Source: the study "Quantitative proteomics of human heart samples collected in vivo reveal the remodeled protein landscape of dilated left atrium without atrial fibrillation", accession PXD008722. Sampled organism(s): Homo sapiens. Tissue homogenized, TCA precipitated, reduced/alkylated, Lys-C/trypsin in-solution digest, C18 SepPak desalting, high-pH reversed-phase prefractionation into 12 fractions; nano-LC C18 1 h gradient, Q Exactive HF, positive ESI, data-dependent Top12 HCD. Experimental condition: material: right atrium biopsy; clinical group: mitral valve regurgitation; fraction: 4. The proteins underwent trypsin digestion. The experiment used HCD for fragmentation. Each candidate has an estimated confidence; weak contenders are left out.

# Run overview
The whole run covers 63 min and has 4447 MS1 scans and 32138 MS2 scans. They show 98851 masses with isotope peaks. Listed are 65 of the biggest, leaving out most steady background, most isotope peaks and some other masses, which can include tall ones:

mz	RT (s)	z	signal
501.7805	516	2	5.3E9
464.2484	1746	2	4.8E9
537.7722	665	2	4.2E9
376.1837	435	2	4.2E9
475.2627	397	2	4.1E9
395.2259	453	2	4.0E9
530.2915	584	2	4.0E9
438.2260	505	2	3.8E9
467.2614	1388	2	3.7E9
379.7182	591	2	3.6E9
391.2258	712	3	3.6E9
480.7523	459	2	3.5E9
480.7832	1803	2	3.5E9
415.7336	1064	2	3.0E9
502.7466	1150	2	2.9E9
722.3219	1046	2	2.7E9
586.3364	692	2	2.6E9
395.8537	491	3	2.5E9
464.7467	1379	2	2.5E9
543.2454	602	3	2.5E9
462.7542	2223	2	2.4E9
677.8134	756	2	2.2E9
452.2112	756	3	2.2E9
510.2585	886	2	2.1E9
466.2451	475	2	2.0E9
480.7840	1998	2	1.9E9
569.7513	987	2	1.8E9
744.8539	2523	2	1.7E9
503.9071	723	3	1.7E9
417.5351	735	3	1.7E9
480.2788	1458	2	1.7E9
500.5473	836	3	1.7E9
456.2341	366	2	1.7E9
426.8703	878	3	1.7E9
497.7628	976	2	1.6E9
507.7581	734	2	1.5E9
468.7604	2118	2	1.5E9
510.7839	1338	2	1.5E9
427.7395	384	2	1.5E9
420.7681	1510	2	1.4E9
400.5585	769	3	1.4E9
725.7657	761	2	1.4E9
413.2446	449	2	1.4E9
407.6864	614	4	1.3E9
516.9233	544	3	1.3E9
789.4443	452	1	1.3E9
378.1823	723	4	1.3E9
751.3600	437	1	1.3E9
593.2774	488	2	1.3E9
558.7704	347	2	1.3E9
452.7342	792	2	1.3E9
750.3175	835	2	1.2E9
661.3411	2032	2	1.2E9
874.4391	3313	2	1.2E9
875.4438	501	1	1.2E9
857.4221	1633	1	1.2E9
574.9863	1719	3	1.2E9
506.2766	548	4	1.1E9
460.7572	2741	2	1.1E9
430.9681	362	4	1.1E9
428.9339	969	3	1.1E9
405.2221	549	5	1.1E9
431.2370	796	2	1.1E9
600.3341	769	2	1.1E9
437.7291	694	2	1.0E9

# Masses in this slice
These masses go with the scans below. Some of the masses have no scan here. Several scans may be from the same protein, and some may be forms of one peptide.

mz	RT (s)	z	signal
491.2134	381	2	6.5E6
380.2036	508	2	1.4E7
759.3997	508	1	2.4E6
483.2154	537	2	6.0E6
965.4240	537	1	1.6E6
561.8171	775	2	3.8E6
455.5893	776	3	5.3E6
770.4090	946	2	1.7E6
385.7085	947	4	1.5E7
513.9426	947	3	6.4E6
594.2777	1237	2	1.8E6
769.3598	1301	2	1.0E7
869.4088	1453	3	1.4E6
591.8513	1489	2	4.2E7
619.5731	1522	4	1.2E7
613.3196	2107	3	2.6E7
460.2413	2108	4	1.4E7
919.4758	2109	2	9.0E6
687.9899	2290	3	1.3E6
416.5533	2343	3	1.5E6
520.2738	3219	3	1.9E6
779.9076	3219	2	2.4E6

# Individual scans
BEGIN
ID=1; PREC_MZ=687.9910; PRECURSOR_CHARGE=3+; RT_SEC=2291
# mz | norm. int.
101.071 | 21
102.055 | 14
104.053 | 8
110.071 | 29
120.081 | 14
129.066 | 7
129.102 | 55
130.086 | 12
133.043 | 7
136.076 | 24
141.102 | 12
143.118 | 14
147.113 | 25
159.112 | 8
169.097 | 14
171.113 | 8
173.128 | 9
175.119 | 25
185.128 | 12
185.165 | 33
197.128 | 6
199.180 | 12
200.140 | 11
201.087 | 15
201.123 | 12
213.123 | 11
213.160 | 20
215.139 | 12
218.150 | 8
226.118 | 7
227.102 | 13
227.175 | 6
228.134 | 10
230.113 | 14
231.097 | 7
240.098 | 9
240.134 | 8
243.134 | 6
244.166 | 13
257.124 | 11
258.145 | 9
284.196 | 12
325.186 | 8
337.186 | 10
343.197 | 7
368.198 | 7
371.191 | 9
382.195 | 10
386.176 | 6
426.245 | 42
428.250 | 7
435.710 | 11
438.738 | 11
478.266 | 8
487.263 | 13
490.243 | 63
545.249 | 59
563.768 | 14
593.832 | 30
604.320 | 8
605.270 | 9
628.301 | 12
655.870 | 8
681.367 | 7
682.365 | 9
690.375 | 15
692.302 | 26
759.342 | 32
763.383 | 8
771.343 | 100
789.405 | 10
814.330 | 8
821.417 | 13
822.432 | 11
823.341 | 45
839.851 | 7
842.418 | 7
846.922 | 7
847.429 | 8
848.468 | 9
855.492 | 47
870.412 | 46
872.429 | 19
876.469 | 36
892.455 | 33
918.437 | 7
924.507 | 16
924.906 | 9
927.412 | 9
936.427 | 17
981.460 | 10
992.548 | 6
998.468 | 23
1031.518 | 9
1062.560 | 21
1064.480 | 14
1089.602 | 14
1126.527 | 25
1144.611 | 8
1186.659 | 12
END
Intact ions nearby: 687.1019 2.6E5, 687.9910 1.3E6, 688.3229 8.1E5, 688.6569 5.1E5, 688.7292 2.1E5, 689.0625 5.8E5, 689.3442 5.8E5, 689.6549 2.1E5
Match: RAMADPEVQQIMSDPAM(+15.99)R (prob. 99%)
Protein: Stress-induced-phosphoprotein 1 (STIP1, P31948)
Fragment ions: 175.119 (y1), 490.243 (y4), 605.270 (y5), 692.302 (y6), 823.341 (y7), 936.427 (y8), 1064.480 (y9), 545.249 (b5), 771.343 (b7), 386.176 (b7++), 870.412 (b8), 435.710 (b8++), 998.468 (b9), 1126.527 (b10), 563.768 (b10++), 426.245 (y4-CH4SO), 628.301 (y6-CH4SO), 759.342 (y7-CH4SO), 872.429 (y8-CH4SO), 842.418 (a8), 101.071 (Imm-Q), 102.055 (Imm-E), 104.053 (Imm-M)

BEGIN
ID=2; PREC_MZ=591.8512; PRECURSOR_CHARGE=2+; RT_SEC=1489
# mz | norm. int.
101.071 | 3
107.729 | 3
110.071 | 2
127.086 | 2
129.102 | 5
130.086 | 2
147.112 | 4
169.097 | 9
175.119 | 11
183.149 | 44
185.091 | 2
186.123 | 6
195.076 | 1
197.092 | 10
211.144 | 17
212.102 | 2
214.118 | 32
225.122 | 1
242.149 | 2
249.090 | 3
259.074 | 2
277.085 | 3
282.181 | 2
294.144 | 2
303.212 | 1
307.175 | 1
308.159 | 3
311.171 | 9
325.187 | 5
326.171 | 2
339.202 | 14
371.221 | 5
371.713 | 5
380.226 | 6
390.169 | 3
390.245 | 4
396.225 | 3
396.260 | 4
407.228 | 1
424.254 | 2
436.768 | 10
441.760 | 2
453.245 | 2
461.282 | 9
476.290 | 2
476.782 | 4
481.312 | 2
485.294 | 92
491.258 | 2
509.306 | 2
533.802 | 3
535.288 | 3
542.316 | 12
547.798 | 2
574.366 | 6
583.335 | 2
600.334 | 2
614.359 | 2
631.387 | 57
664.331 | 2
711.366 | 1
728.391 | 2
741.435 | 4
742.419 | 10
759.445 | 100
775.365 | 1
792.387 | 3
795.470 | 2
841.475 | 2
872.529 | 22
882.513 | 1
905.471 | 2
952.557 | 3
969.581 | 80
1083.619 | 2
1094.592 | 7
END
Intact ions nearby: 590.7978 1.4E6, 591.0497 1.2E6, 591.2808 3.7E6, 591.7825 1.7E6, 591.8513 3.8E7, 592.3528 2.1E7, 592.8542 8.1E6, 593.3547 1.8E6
Match: not identified

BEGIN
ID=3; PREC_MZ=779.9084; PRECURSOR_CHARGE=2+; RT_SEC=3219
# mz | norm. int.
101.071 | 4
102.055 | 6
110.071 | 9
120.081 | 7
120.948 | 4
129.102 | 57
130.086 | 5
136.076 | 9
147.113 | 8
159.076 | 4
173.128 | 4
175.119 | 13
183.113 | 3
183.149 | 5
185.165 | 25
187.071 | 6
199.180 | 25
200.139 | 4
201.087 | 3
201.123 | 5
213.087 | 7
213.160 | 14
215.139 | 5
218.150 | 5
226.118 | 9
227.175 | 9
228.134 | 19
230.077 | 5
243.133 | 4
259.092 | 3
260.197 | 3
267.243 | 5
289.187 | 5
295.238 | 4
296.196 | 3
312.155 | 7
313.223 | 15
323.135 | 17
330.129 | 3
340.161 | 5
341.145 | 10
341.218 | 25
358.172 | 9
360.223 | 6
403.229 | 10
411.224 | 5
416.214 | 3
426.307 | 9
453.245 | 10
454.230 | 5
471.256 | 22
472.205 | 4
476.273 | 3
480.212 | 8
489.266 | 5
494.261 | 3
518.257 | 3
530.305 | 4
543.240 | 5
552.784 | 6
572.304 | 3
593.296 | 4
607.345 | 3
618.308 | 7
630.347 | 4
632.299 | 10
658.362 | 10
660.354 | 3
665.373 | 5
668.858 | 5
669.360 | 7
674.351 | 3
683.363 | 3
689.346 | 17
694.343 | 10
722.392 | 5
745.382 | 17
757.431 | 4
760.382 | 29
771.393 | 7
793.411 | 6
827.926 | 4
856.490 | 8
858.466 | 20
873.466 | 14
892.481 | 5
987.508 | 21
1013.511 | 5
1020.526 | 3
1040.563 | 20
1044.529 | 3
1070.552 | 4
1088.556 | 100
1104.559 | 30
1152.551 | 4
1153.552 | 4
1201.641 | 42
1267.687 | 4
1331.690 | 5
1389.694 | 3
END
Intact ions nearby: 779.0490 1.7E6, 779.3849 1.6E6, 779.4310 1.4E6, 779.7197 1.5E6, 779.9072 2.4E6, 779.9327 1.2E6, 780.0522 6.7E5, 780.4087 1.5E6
Match: DNKITELLNDVER (prob. 99%)
Protein: Uveal autoantigen with coiled-coil domains and ankyrin repeats (UACA, Q9BZF9)
Fragment ions: 175.119 (y1), 403.229 (y3), 518.257 (y4), 632.299 (y5), 745.382 (y6), 858.466 (y7), 987.508 (y8), 494.261 (y8++), 1088.556 (y9), 1201.641 (y10), 665.373 (y11++), 722.392 (y12++), 230.077 (b2), 358.172 (b3), 471.256 (b4), 572.304 (b5), 1070.552 (y9-H2O), 340.161 (b3-H2O), 341.145 (b3-NH3), 453.245 (b4-H2O), 454.230 (b4-NH3), 771.393 (p-NH3++), 341.218 (int(LLN)), 102.055 (Imm-E)

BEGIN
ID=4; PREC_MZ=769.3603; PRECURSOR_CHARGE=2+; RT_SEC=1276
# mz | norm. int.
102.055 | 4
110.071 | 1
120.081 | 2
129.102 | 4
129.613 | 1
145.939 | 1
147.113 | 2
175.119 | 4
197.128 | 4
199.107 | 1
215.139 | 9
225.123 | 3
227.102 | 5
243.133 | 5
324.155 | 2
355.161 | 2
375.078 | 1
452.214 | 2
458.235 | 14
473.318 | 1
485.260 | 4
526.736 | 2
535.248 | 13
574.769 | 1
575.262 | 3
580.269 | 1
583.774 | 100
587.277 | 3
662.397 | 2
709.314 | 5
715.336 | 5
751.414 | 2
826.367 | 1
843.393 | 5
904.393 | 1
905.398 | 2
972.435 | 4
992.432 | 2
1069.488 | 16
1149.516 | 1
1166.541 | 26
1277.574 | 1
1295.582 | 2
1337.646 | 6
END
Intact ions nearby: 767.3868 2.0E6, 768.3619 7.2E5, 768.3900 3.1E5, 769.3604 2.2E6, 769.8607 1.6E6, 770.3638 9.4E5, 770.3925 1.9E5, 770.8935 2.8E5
Match: ELEPPEQQEPGER (prob. 99%)
Protein: Integrin alpha-7 (ITGA7, Q13683)
Fragment ions: 175.119 (y1), 458.235 (y4), 587.277 (y5), 715.336 (y6), 843.393 (y7), 972.435 (y8), 1069.488 (y9), 535.248 (y9++), 1166.541 (y10), 583.774 (y10++), 1295.582 (y11), 243.133 (b2), 826.367 (y7-NH3), 526.736 (y9-NH3++), 1149.516 (y10-NH3), 574.769 (y10-H2O++), 575.262 (y10-NH3++), 1277.574 (y11-H2O), 225.123 (b2-H2O), 102.055 (a1), 215.139 (a2), 199.107 (int(EP-CO)), 227.102 (int(EP)), 324.155 (int(EPP)), 355.161 (int(PEQ)), 452.214 (int(PPEQ)), 580.269 (int(PPEQQ)), 709.314 (int(PPEQQE))

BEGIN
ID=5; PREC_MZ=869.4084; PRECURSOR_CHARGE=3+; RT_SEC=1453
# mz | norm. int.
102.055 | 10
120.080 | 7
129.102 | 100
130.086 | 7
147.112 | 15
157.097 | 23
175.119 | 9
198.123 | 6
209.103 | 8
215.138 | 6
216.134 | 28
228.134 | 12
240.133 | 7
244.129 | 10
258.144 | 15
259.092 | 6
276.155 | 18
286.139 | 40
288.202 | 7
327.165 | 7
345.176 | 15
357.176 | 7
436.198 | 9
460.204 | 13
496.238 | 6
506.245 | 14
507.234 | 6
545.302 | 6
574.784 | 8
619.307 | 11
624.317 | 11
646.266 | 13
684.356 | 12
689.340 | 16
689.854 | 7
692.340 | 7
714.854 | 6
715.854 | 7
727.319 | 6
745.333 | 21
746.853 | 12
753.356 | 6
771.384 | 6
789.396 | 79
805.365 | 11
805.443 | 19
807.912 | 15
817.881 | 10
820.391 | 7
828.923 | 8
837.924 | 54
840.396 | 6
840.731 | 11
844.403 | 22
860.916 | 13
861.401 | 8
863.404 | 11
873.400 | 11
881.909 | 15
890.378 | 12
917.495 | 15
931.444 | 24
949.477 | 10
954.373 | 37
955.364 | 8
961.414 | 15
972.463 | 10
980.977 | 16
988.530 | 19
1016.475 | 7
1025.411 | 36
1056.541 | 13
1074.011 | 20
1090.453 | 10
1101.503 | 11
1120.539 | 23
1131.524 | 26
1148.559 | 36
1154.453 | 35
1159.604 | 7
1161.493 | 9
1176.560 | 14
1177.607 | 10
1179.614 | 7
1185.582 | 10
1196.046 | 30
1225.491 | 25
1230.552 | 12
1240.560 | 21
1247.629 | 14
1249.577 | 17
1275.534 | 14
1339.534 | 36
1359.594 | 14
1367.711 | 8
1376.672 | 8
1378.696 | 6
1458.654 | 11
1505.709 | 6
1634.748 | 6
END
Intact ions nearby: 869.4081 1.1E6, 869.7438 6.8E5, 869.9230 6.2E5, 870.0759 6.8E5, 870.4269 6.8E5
Match: SKEDGEVVQEEEVC(+57.02)AKPSVTEEK (prob. 99%)
Protein: Cell death regulator Aven (AVEN, Q9NQS1)
Fragment ions: 147.112 (y1), 276.155 (y2), 506.245 (y4), 692.340 (y6), 789.396 (y7), 917.495 (y8), 988.530 (y9), 1148.559 (y10), 574.784 (y10++), 1247.629 (y11), 624.317 (y11++), 1376.672 (y12), 1505.709 (y13), 753.356 (y13++), 1634.748 (y14), 817.881 (y14++), 881.909 (y15++), 931.444 (y16++), 980.977 (y17++), 1074.011 (y19++), 1131.524 (y20++), 1196.046 (y21++), 840.396 (y22+++), 216.134 (b2), 345.176 (b3), 460.204 (b4), 646.266 (b6), 745.333 (b7), 844.403 (b8), 972.463 (b9), 1101.503 (b10), 1230.552 (b11), 1359.594 (b12), 1458.654 (b13), 129.102 (y1-H2O), 130.086 (y1-NH3), 258.144 (y2-H2O), 771.384 (y7-H2O), 873.400 (y15-NH3++), 198.123 (b2-H2O), 327.165 (b3-H2O), 727.319 (b7-H2O), 863.404 (p-H2O+++), 228.134 (int(VQ)), 259.092 (int(EE)), 357.176 (int(VQE)), 102.055 (Imm-E), 840.731 (y22+++ iso1)
Probable co-eluting peptide: GVEINAEAGNM(+15.99)EATC(+57.02)R, 2+, precursor 869.38. Ions: 157.097 (b2), 175.119 (y1), 286.139 (b3), 436.198 (y3), 507.234 (y4), 954.373 (y8), 1025.411 (y9), 1154.453 (y10), 1225.491 (y11), 1339.534 (y12)

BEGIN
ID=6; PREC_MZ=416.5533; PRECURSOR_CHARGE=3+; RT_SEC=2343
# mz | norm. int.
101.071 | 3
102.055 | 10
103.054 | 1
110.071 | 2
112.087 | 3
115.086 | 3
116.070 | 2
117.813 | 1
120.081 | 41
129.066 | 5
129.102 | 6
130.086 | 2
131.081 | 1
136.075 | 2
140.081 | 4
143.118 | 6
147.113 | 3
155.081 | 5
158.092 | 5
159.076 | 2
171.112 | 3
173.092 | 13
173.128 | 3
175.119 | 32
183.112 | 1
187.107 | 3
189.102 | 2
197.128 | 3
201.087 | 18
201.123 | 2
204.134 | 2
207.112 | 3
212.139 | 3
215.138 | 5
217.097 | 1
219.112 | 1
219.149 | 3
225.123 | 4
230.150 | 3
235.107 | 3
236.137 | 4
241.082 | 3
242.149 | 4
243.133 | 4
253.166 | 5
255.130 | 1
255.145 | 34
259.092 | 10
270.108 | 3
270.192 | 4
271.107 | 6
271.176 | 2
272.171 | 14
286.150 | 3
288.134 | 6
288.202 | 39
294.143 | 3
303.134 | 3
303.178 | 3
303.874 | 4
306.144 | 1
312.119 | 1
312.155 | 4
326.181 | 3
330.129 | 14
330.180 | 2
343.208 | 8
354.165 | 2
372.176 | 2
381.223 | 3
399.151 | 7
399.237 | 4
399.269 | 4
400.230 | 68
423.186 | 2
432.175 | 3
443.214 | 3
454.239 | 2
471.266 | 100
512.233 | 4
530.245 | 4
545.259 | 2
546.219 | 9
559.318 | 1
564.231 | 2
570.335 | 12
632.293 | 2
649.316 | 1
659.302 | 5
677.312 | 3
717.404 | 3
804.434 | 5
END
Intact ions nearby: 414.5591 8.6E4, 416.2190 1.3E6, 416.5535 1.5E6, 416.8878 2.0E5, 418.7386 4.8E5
Match: AEELSFVAGAPR selected as M+1 (prob. 99%)
Protein: Integrin alpha-7 (ITGA7, Q13683)
Fragment ions: 175.119 (y1), 272.171 (y2), 343.208 (y3), 400.230 (y4), 471.266 (y5), 236.137 (y5++), 570.335 (y6), 717.404 (y7), 804.434 (y8), 201.087 (b2), 330.129 (b3), 443.214 (b4), 530.245 (b5), 677.312 (b6), 158.092 (y1-NH3), 255.145 (y2-NH3), 326.181 (y3-NH3), 454.239 (y5-NH3), 312.119 (b3-H2O), 512.233 (b5-H2O), 659.302 (b6-H2O), 173.092 (a2), 649.316 (a6), 101.071 (int(AG-CO)), 129.066 (int(AG)), 143.118 (int(VA-CO)), 171.112 (int(VA)), 173.128 (int(LS-CO)), 183.112 (int(LS-H2O)), 201.123 (int(LS)), 207.112 (int(SF-CO)), 215.138 (int(EL-CO)), 217.097 (int(SF-H2O)), 225.123 (int(EL-H2O)), 235.107 (int(SF)), 241.082 (int(EE-H2O)), 243.133 (int(EL)), 259.092 (int(EE)), 354.165 (int(EEL-H2O)), 372.176 (int(EEL)), 102.055 (Imm-E), 112.087 (Imm-R-NH3), 120.081 (Imm-F)

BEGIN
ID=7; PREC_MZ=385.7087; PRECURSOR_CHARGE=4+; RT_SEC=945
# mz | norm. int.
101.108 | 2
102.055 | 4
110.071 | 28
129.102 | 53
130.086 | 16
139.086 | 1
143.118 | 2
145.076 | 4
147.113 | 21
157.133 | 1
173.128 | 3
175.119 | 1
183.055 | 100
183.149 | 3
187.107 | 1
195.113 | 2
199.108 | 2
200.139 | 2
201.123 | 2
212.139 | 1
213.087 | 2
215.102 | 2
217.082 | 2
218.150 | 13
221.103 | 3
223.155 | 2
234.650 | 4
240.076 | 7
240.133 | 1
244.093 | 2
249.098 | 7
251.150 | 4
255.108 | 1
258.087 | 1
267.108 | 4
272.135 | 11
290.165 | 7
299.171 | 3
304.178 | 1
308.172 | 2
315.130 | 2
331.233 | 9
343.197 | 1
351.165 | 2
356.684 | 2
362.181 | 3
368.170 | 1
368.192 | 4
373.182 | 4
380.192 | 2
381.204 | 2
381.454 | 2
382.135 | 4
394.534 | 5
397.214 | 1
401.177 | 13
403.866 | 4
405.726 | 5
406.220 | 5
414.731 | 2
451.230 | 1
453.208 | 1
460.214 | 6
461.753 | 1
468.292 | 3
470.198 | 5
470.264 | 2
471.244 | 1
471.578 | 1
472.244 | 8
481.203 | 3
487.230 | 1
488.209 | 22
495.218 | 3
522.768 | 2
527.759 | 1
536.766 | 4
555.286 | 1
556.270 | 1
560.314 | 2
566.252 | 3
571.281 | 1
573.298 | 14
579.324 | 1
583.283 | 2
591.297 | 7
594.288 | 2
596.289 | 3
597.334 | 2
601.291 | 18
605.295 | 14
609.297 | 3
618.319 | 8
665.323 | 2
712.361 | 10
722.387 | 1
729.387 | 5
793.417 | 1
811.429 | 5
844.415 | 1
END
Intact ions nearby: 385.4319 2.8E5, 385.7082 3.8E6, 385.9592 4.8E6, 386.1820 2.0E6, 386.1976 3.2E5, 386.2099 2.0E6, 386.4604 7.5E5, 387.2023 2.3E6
Match: RDESLKVDEHLAK (prob. 99%)
Protein: Annexin A3 (ANXA3, P12429)
Fragment ions: 147.113 (y1), 218.150 (y2), 331.233 (y3), 468.292 (y4), 234.650 (y4++), 597.334 (y5), 299.171 (y5++), 712.361 (y6), 356.684 (y6++), 811.429 (y7), 406.220 (y7++), 470.264 (y8++), 272.135 (b2), 401.177 (b3), 488.209 (b4), 601.291 (b5), 729.387 (b6), 414.731 (b7++), 472.244 (b8++), 536.766 (b9++), 605.295 (b10++), 403.866 (b10+++), 129.102 (y1-H2O), 130.086 (y1-NH3), 200.139 (y2-H2O), 201.123 (y2-NH3), 579.324 (y5-H2O), 290.165 (y5-H2O++), 793.417 (y7-H2O), 397.214 (y7-H2O++), 461.753 (y8-NH3++), 255.108 (b2-NH3), 470.198 (b4-H2O), 583.283 (b5-H2O), 405.726 (b7-H2O++), 527.759 (b9-H2O++), 596.289 (b10-H2O++), 373.182 (a3), 460.214 (a4), 573.298 (a5), 381.204 (p-H2O++++), 381.454 (p-NH3++++), 187.107 (int(VD-CO)), 215.102 (int(VD)), 217.082 (int(ES)), 223.155 (int(HL-CO)), 249.098 (int(EH-H2O)), 251.150 (int(HL)), 267.108 (int(EH)), 343.197 (int(KVD)), 362.181 (int(EHL-H2O)), 380.192 (int(EHL)), 382.135 (int(DEH)), 451.230 (int(EHLA)), 481.203 (int(VDEH)), 495.218 (int(DEHL)), 101.108 (Imm-K), 102.055 (Imm-E), 110.071 (Imm-H)

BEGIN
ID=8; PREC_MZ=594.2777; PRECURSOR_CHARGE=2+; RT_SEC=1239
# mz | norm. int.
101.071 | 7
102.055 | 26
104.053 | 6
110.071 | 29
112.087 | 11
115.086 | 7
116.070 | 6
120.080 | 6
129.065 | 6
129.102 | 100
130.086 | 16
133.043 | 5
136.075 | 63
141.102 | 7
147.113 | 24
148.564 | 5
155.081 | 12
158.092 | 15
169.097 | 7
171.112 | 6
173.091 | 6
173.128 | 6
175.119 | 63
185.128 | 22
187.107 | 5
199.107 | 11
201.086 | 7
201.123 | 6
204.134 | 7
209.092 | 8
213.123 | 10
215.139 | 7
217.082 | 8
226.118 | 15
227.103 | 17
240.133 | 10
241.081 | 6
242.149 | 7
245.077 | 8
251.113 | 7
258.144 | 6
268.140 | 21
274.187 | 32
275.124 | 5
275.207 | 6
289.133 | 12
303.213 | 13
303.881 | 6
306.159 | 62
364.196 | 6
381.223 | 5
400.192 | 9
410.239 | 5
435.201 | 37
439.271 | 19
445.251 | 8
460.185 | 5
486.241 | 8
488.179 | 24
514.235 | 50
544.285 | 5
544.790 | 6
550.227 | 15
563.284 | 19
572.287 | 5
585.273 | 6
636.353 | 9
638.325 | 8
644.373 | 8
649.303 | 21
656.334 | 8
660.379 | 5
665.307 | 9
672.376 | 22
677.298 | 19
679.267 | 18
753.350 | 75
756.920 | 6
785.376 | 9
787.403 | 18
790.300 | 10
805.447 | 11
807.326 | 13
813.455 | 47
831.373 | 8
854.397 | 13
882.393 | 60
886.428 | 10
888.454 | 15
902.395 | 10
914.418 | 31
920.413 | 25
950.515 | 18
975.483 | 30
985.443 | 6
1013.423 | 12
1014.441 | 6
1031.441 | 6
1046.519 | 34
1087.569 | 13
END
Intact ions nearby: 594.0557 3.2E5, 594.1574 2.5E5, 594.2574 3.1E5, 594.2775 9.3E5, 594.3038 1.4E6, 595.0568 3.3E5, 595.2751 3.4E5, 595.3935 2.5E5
Match: (-17.03)-QRLQEDEMR (prob. 99%)
Protein: UBX domain-containing protein 1 (UBXN1, Q04323)
Fragment ions: 175.119 (y1), 306.159 (y2), 435.201 (y3), 550.227 (y4), 679.267 (y5), 807.326 (y6), 920.413 (y7), 268.140 (b2), 381.223 (b3), 638.325 (b5), 753.350 (b6), 882.393 (b7), 1013.423 (b8), 158.092 (y1-NH3), 289.133 (y2-NH3), 790.300 (y6-NH3), 902.395 (y7-H2O), 251.113 (b2-NH3), 364.196 (b3-NH3), 854.397 (a7), 985.443 (a8), 585.273 (p-H2O++), 101.071 (Imm-Q), 102.055 (Imm-E), 104.053 (Imm-M), 112.087 (Imm-R-NH3)

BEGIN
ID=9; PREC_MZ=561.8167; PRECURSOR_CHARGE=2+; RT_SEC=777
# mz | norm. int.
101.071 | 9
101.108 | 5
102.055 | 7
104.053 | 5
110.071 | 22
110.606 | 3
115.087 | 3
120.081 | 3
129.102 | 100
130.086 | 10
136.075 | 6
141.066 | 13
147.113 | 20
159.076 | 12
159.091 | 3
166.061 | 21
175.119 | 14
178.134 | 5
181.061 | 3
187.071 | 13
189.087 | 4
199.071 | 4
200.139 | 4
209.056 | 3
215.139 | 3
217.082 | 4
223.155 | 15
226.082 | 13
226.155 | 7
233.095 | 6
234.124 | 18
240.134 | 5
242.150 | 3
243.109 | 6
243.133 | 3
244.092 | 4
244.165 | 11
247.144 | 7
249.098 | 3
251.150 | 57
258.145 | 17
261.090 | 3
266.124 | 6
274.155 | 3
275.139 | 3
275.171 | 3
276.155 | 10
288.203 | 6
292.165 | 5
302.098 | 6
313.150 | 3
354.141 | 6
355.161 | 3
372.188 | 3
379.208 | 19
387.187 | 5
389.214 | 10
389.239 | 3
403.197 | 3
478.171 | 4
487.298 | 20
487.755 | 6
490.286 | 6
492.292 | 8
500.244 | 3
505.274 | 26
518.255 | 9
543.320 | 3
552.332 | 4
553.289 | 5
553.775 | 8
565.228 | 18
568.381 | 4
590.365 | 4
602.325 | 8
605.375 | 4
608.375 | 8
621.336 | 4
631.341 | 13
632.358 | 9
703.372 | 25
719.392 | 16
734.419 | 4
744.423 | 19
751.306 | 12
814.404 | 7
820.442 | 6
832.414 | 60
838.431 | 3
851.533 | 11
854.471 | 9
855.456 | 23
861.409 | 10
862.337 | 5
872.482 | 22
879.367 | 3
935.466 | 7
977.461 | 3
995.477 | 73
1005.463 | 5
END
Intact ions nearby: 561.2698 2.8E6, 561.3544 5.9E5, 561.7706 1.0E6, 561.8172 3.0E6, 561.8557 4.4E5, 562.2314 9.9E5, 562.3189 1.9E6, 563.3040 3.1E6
Match: LHQLLENQK (prob. 99%)
Protein: Uveal autoantigen with coiled-coil domains and ankyrin repeats (UACA, Q9BZF9)
Fragment ions: 147.113 (y1), 275.171 (y2), 389.214 (y3), 518.255 (y4), 631.341 (y5), 744.423 (y6), 872.482 (y7), 505.274 (y8++), 251.150 (b2), 379.208 (b3), 492.292 (b4), 605.375 (b5), 734.419 (b6), 129.102 (y1-H2O), 130.086 (y1-NH3), 258.145 (y2-NH3), 372.188 (y3-NH3), 500.244 (y4-H2O), 854.471 (y7-H2O), 855.456 (y7-NH3), 223.155 (a2), 101.071 (Imm-Q), 101.108 (Imm-K), 102.055 (Imm-E), 110.071 (Imm-H)

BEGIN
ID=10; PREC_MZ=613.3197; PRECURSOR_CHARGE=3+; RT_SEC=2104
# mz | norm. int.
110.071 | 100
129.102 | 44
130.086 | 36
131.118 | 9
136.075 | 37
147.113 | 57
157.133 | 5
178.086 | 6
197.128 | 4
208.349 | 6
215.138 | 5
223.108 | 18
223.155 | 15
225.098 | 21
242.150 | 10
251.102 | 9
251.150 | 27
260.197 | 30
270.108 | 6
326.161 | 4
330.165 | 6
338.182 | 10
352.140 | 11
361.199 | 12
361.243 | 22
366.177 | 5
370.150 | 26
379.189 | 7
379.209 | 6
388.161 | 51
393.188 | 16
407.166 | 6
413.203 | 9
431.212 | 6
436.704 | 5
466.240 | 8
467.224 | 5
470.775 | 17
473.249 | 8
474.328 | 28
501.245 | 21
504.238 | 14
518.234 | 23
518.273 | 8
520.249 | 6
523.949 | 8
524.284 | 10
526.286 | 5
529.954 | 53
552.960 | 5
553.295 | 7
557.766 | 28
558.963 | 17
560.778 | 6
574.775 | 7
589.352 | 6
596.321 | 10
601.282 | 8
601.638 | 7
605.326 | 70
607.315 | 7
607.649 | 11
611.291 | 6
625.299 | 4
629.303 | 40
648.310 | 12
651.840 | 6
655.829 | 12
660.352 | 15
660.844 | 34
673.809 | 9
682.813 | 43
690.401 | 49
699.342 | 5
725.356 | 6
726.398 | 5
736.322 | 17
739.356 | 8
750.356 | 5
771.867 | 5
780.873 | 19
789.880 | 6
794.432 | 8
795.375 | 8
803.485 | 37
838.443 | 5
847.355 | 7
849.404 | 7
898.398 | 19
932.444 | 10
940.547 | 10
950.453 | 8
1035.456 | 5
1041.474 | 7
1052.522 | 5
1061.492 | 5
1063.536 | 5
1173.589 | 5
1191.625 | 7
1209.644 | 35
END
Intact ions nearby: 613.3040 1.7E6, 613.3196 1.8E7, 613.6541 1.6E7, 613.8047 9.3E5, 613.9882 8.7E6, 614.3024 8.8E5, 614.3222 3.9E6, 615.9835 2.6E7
Match: YSHLQPGDHLTDITLK (prob. 99%)
Protein: Lysine--tRNA ligase (KARS1, Q15046)
Fragment ions: 147.113 (y1), 260.197 (y2), 361.243 (y3), 474.328 (y4), 589.352 (y5), 690.401 (y6), 803.485 (y7), 940.547 (y8), 470.775 (y8++), 1209.644 (y11), 605.326 (y11++), 794.432 (y14++), 529.954 (y14+++), 558.963 (y15+++), 251.102 (b2), 388.161 (b3), 501.245 (b4), 629.303 (b5), 898.398 (b8), 1035.456 (b9), 518.234 (b9++), 574.775 (b10++), 625.299 (b11++), 682.813 (b12++), 739.356 (b13++), 789.880 (b14++), 129.102 (y1-H2O), 130.086 (y1-NH3), 1191.625 (y11-H2O), 596.321 (y11-H2O++), 660.352 (y12-H2O++), 660.844 (y12-NH3++), 370.150 (b3-H2O), 611.291 (b5-H2O), 673.809 (b12-H2O++), 780.873 (b14-H2O++), 223.108 (a2), 473.249 (a4), 607.315 (p-H2O+++), 607.649 (p-NH3+++), 197.128 (int(LT-H2O)), 215.138 (int(LT)), 223.155 (int(HL-CO)), 225.098 (int(SH)), 242.150 (int(LQ)), 251.150 (int(HL)), 270.108 (int(PGD)), 330.165 (int(LTD)), 338.182 (int(SHL)), 366.177 (int(DHL)), 379.209 (int(HLQ)), 407.166 (int(PGDH)), 431.212 (int(TDIT)), 466.240 (int(SHLQ)), 467.224 (int(DHLT)), 520.249 (int(PGDHL)), 110.071 (Imm-H), 136.075 (Imm-Y)

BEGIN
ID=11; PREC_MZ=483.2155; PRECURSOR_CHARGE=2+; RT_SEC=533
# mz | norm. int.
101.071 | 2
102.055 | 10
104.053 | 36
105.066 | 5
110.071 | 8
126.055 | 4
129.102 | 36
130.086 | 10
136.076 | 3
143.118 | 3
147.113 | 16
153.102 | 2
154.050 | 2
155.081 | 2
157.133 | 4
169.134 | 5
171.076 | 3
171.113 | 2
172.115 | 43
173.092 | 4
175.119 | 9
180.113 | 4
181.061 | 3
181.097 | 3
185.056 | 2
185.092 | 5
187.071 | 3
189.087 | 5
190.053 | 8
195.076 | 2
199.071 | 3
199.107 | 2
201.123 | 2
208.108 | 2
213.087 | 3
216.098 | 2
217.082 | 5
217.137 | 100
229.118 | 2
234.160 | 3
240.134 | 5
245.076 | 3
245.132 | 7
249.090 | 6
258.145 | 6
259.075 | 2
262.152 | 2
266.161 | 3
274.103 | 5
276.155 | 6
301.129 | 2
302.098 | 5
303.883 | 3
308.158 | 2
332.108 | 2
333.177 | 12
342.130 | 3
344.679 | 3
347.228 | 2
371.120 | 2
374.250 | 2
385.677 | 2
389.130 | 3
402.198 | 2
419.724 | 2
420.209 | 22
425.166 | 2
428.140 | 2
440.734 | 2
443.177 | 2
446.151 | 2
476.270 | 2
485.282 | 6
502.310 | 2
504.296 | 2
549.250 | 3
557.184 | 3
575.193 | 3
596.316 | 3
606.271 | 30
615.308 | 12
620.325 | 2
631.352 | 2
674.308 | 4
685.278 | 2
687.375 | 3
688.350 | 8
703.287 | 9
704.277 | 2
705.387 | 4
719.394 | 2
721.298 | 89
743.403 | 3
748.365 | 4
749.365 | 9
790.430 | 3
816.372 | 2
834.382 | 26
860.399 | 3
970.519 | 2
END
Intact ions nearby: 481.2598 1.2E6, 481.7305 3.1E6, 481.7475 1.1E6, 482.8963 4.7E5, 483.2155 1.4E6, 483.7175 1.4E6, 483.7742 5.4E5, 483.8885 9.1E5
Match: MIDGESGEK (prob. 99%)
Protein: Voltage-dependent calcium channel subunit alpha-2/delta-1 (CACNA2D1, P54289)
Fragment ions: 147.113 (y1), 276.155 (y2), 333.177 (y3), 420.209 (y4), 549.250 (y5), 606.271 (y6), 721.298 (y7), 834.382 (y8), 245.132 (b2), 129.102 (y1-H2O), 130.086 (y1-NH3), 258.145 (y2-H2O), 402.198 (y4-H2O), 703.287 (y7-H2O), 704.277 (y7-NH3), 816.372 (y8-H2O), 217.137 (a2), 187.071 (int(GE)), 189.087 (int(ES-CO)), 199.071 (int(ES-H2O)), 201.123 (int(ID-CO)), 217.082 (int(ES)), 229.118 (int(ID)), 274.103 (int(GES)), 302.098 (int(DGE)), 389.130 (int(DGES)), 102.055 (Imm-E), 104.053 (Imm-M)

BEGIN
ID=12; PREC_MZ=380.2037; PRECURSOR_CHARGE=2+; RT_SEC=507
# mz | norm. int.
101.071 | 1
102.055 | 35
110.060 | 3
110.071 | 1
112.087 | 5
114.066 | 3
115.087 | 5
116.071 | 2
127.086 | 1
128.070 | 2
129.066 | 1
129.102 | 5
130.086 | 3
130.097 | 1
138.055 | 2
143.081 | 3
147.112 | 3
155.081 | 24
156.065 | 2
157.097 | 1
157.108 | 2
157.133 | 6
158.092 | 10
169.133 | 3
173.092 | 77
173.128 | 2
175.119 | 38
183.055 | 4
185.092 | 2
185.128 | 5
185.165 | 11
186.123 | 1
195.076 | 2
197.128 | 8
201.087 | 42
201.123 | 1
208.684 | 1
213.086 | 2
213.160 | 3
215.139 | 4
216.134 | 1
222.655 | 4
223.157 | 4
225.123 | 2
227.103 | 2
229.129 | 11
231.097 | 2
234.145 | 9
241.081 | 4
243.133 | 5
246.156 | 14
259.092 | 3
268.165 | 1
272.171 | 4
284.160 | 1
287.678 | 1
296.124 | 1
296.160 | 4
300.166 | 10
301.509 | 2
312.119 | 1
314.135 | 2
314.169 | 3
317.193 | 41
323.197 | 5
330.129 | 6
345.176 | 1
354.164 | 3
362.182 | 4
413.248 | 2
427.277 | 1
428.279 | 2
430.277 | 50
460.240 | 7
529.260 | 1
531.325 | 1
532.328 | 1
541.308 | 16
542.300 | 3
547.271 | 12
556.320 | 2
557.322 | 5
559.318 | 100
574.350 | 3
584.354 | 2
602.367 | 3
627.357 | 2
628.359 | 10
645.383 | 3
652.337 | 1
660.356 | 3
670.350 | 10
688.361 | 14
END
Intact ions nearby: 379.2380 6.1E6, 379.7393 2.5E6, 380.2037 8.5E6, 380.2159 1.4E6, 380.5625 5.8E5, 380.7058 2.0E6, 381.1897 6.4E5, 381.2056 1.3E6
Match: AEELAAR (prob. 99%)
Protein: UBX domain-containing protein 1 (UBXN1, Q04323)
Fragment ions: 175.119 (y1), 246.156 (y2), 317.193 (y3), 430.277 (y4), 559.318 (y5), 688.361 (y6), 201.087 (b2), 330.129 (b3), 157.108 (y1-H2O), 158.092 (y1-NH3), 229.129 (y2-NH3), 300.166 (y3-NH3), 413.248 (y4-NH3), 541.308 (y5-H2O), 670.350 (y6-H2O), 312.119 (b3-H2O), 173.092 (a2), 115.087 (int(AA-CO)), 143.081 (int(AA)), 157.133 (int(LA-CO)), 185.128 (int(LA)), 215.139 (int(EL-CO)), 225.123 (int(EL-H2O)), 231.097 (int(EE-CO)), 241.081 (int(EE-H2O)), 243.133 (int(EL)), 259.092 (int(EE)), 296.160 (int(ELA-H2O)), 314.169 (int(ELA)), 102.055 (Imm-E), 112.087 (Imm-R-NH3)

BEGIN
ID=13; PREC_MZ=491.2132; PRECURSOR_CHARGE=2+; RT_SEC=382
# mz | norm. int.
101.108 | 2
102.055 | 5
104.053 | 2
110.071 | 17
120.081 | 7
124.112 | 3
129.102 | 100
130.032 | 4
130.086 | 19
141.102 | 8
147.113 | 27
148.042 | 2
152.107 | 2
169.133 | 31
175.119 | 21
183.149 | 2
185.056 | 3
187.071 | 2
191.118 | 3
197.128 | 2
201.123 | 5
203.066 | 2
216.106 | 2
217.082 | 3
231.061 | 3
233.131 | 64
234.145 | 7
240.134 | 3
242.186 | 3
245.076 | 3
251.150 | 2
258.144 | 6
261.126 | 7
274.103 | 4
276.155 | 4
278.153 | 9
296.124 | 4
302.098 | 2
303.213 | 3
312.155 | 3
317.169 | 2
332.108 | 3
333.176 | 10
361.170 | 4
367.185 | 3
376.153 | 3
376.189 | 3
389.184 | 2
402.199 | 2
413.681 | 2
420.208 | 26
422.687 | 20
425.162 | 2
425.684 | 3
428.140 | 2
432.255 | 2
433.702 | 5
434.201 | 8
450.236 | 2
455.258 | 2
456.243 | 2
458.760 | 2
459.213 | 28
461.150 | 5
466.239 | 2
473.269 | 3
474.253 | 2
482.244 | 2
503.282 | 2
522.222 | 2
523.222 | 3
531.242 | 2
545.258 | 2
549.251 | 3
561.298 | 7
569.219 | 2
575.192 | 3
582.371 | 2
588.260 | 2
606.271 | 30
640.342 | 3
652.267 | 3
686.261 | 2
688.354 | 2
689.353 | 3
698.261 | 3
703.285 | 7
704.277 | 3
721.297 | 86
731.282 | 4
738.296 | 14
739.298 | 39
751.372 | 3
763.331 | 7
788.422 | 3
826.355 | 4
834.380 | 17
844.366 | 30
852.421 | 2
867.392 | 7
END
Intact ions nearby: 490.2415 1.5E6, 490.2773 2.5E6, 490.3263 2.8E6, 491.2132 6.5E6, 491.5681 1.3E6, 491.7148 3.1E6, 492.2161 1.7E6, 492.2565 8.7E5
Relative to scan 11, the neutral mass is about 16.00 Da heavier. Recurring here: that scan's y1, y2, y3, y4, y5, y6, y7 and y8. Moved by the same mass: scan 11's b2 to 261.126.
Match: M(+15.99)IDGESGEK (prob. 99%)
Protein: Voltage-dependent calcium channel subunit alpha-2/delta-1 (CACNA2D1, P54289)
Fragment ions: 147.113 (y1), 276.155 (y2), 333.176 (y3), 420.208 (y4), 549.251 (y5), 606.271 (y6), 721.297 (y7), 834.380 (y8), 261.126 (b2), 376.153 (b3), 129.102 (y1-H2O), 130.086 (y1-NH3), 258.144 (y2-H2O), 402.199 (y4-H2O), 531.242 (y5-H2O), 588.260 (y6-H2O), 703.285 (y7-H2O), 704.277 (y7-NH3), 197.128 (b2-CH4SO), 312.155 (b3-CH4SO), 233.131 (a2), 459.213 (p-CH4SO++), 274.103 (int(GES)), 302.098 (int(DGE)), 101.108 (Imm-K), 102.055 (Imm-E), 104.053 (Imm-M)

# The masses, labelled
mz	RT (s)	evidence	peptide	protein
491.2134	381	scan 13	M(+15.99)IDGESGEK	CACNA2D1
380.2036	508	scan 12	AEELAAR	UBXN1
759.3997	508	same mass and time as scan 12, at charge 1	AEELAAR	UBXN1
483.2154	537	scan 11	MIDGESGEK	CACNA2D1
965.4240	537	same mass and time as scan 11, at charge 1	MIDGESGEK	CACNA2D1
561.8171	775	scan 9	LHQLLENQK	UACA
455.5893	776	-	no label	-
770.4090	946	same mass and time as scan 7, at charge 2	RDESLKVDEHLAK	ANXA3
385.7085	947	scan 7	RDESLKVDEHLAK	ANXA3
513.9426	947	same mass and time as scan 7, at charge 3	RDESLKVDEHLAK	ANXA3
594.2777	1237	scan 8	(-17.03)-QRLQEDEMR	UBXN1
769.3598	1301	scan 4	ELEPPEQQEPGER	ITGA7
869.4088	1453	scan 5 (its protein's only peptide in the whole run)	SKEDGEVVQEEEVC(+57.02)AKPSVTEEK	AVEN (rests on one peptide)
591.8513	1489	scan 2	no label	-
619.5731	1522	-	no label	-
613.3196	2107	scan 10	YSHLQPGDHLTDITLK	KARS1
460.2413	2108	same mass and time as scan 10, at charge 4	YSHLQPGDHLTDITLK	KARS1
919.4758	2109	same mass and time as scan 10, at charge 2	YSHLQPGDHLTDITLK	KARS1
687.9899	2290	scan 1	RAMADPEVQQIMSDPAM(+15.99)R	STIP1
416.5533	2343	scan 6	AEELSFVAGAPR selected as M+1	ITGA7
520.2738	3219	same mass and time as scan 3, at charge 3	DNKITELLNDVER	UACA
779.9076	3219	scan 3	DNKITELLNDVER	UACA

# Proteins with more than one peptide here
- Scans 3 and 9: 2 peptides of Uveal autoantigen with coiled-coil domains and ankyrin repeats (UACA, Q9BZF9). These scans cover residues 1152-1160 and 1318-1330 of its 1416 residues.
- Scans 4 and 6: 2 peptides of Integrin alpha-7 (ITGA7, Q13683). These scans cover residues 320-331 and 959-971 of its 1181 residues.
- Scans 8 and 12: 2 peptides of UBX domain-containing protein 1 (UBXN1, Q04323). These scans cover residues 136-144 and 155-161 of its 297 residues.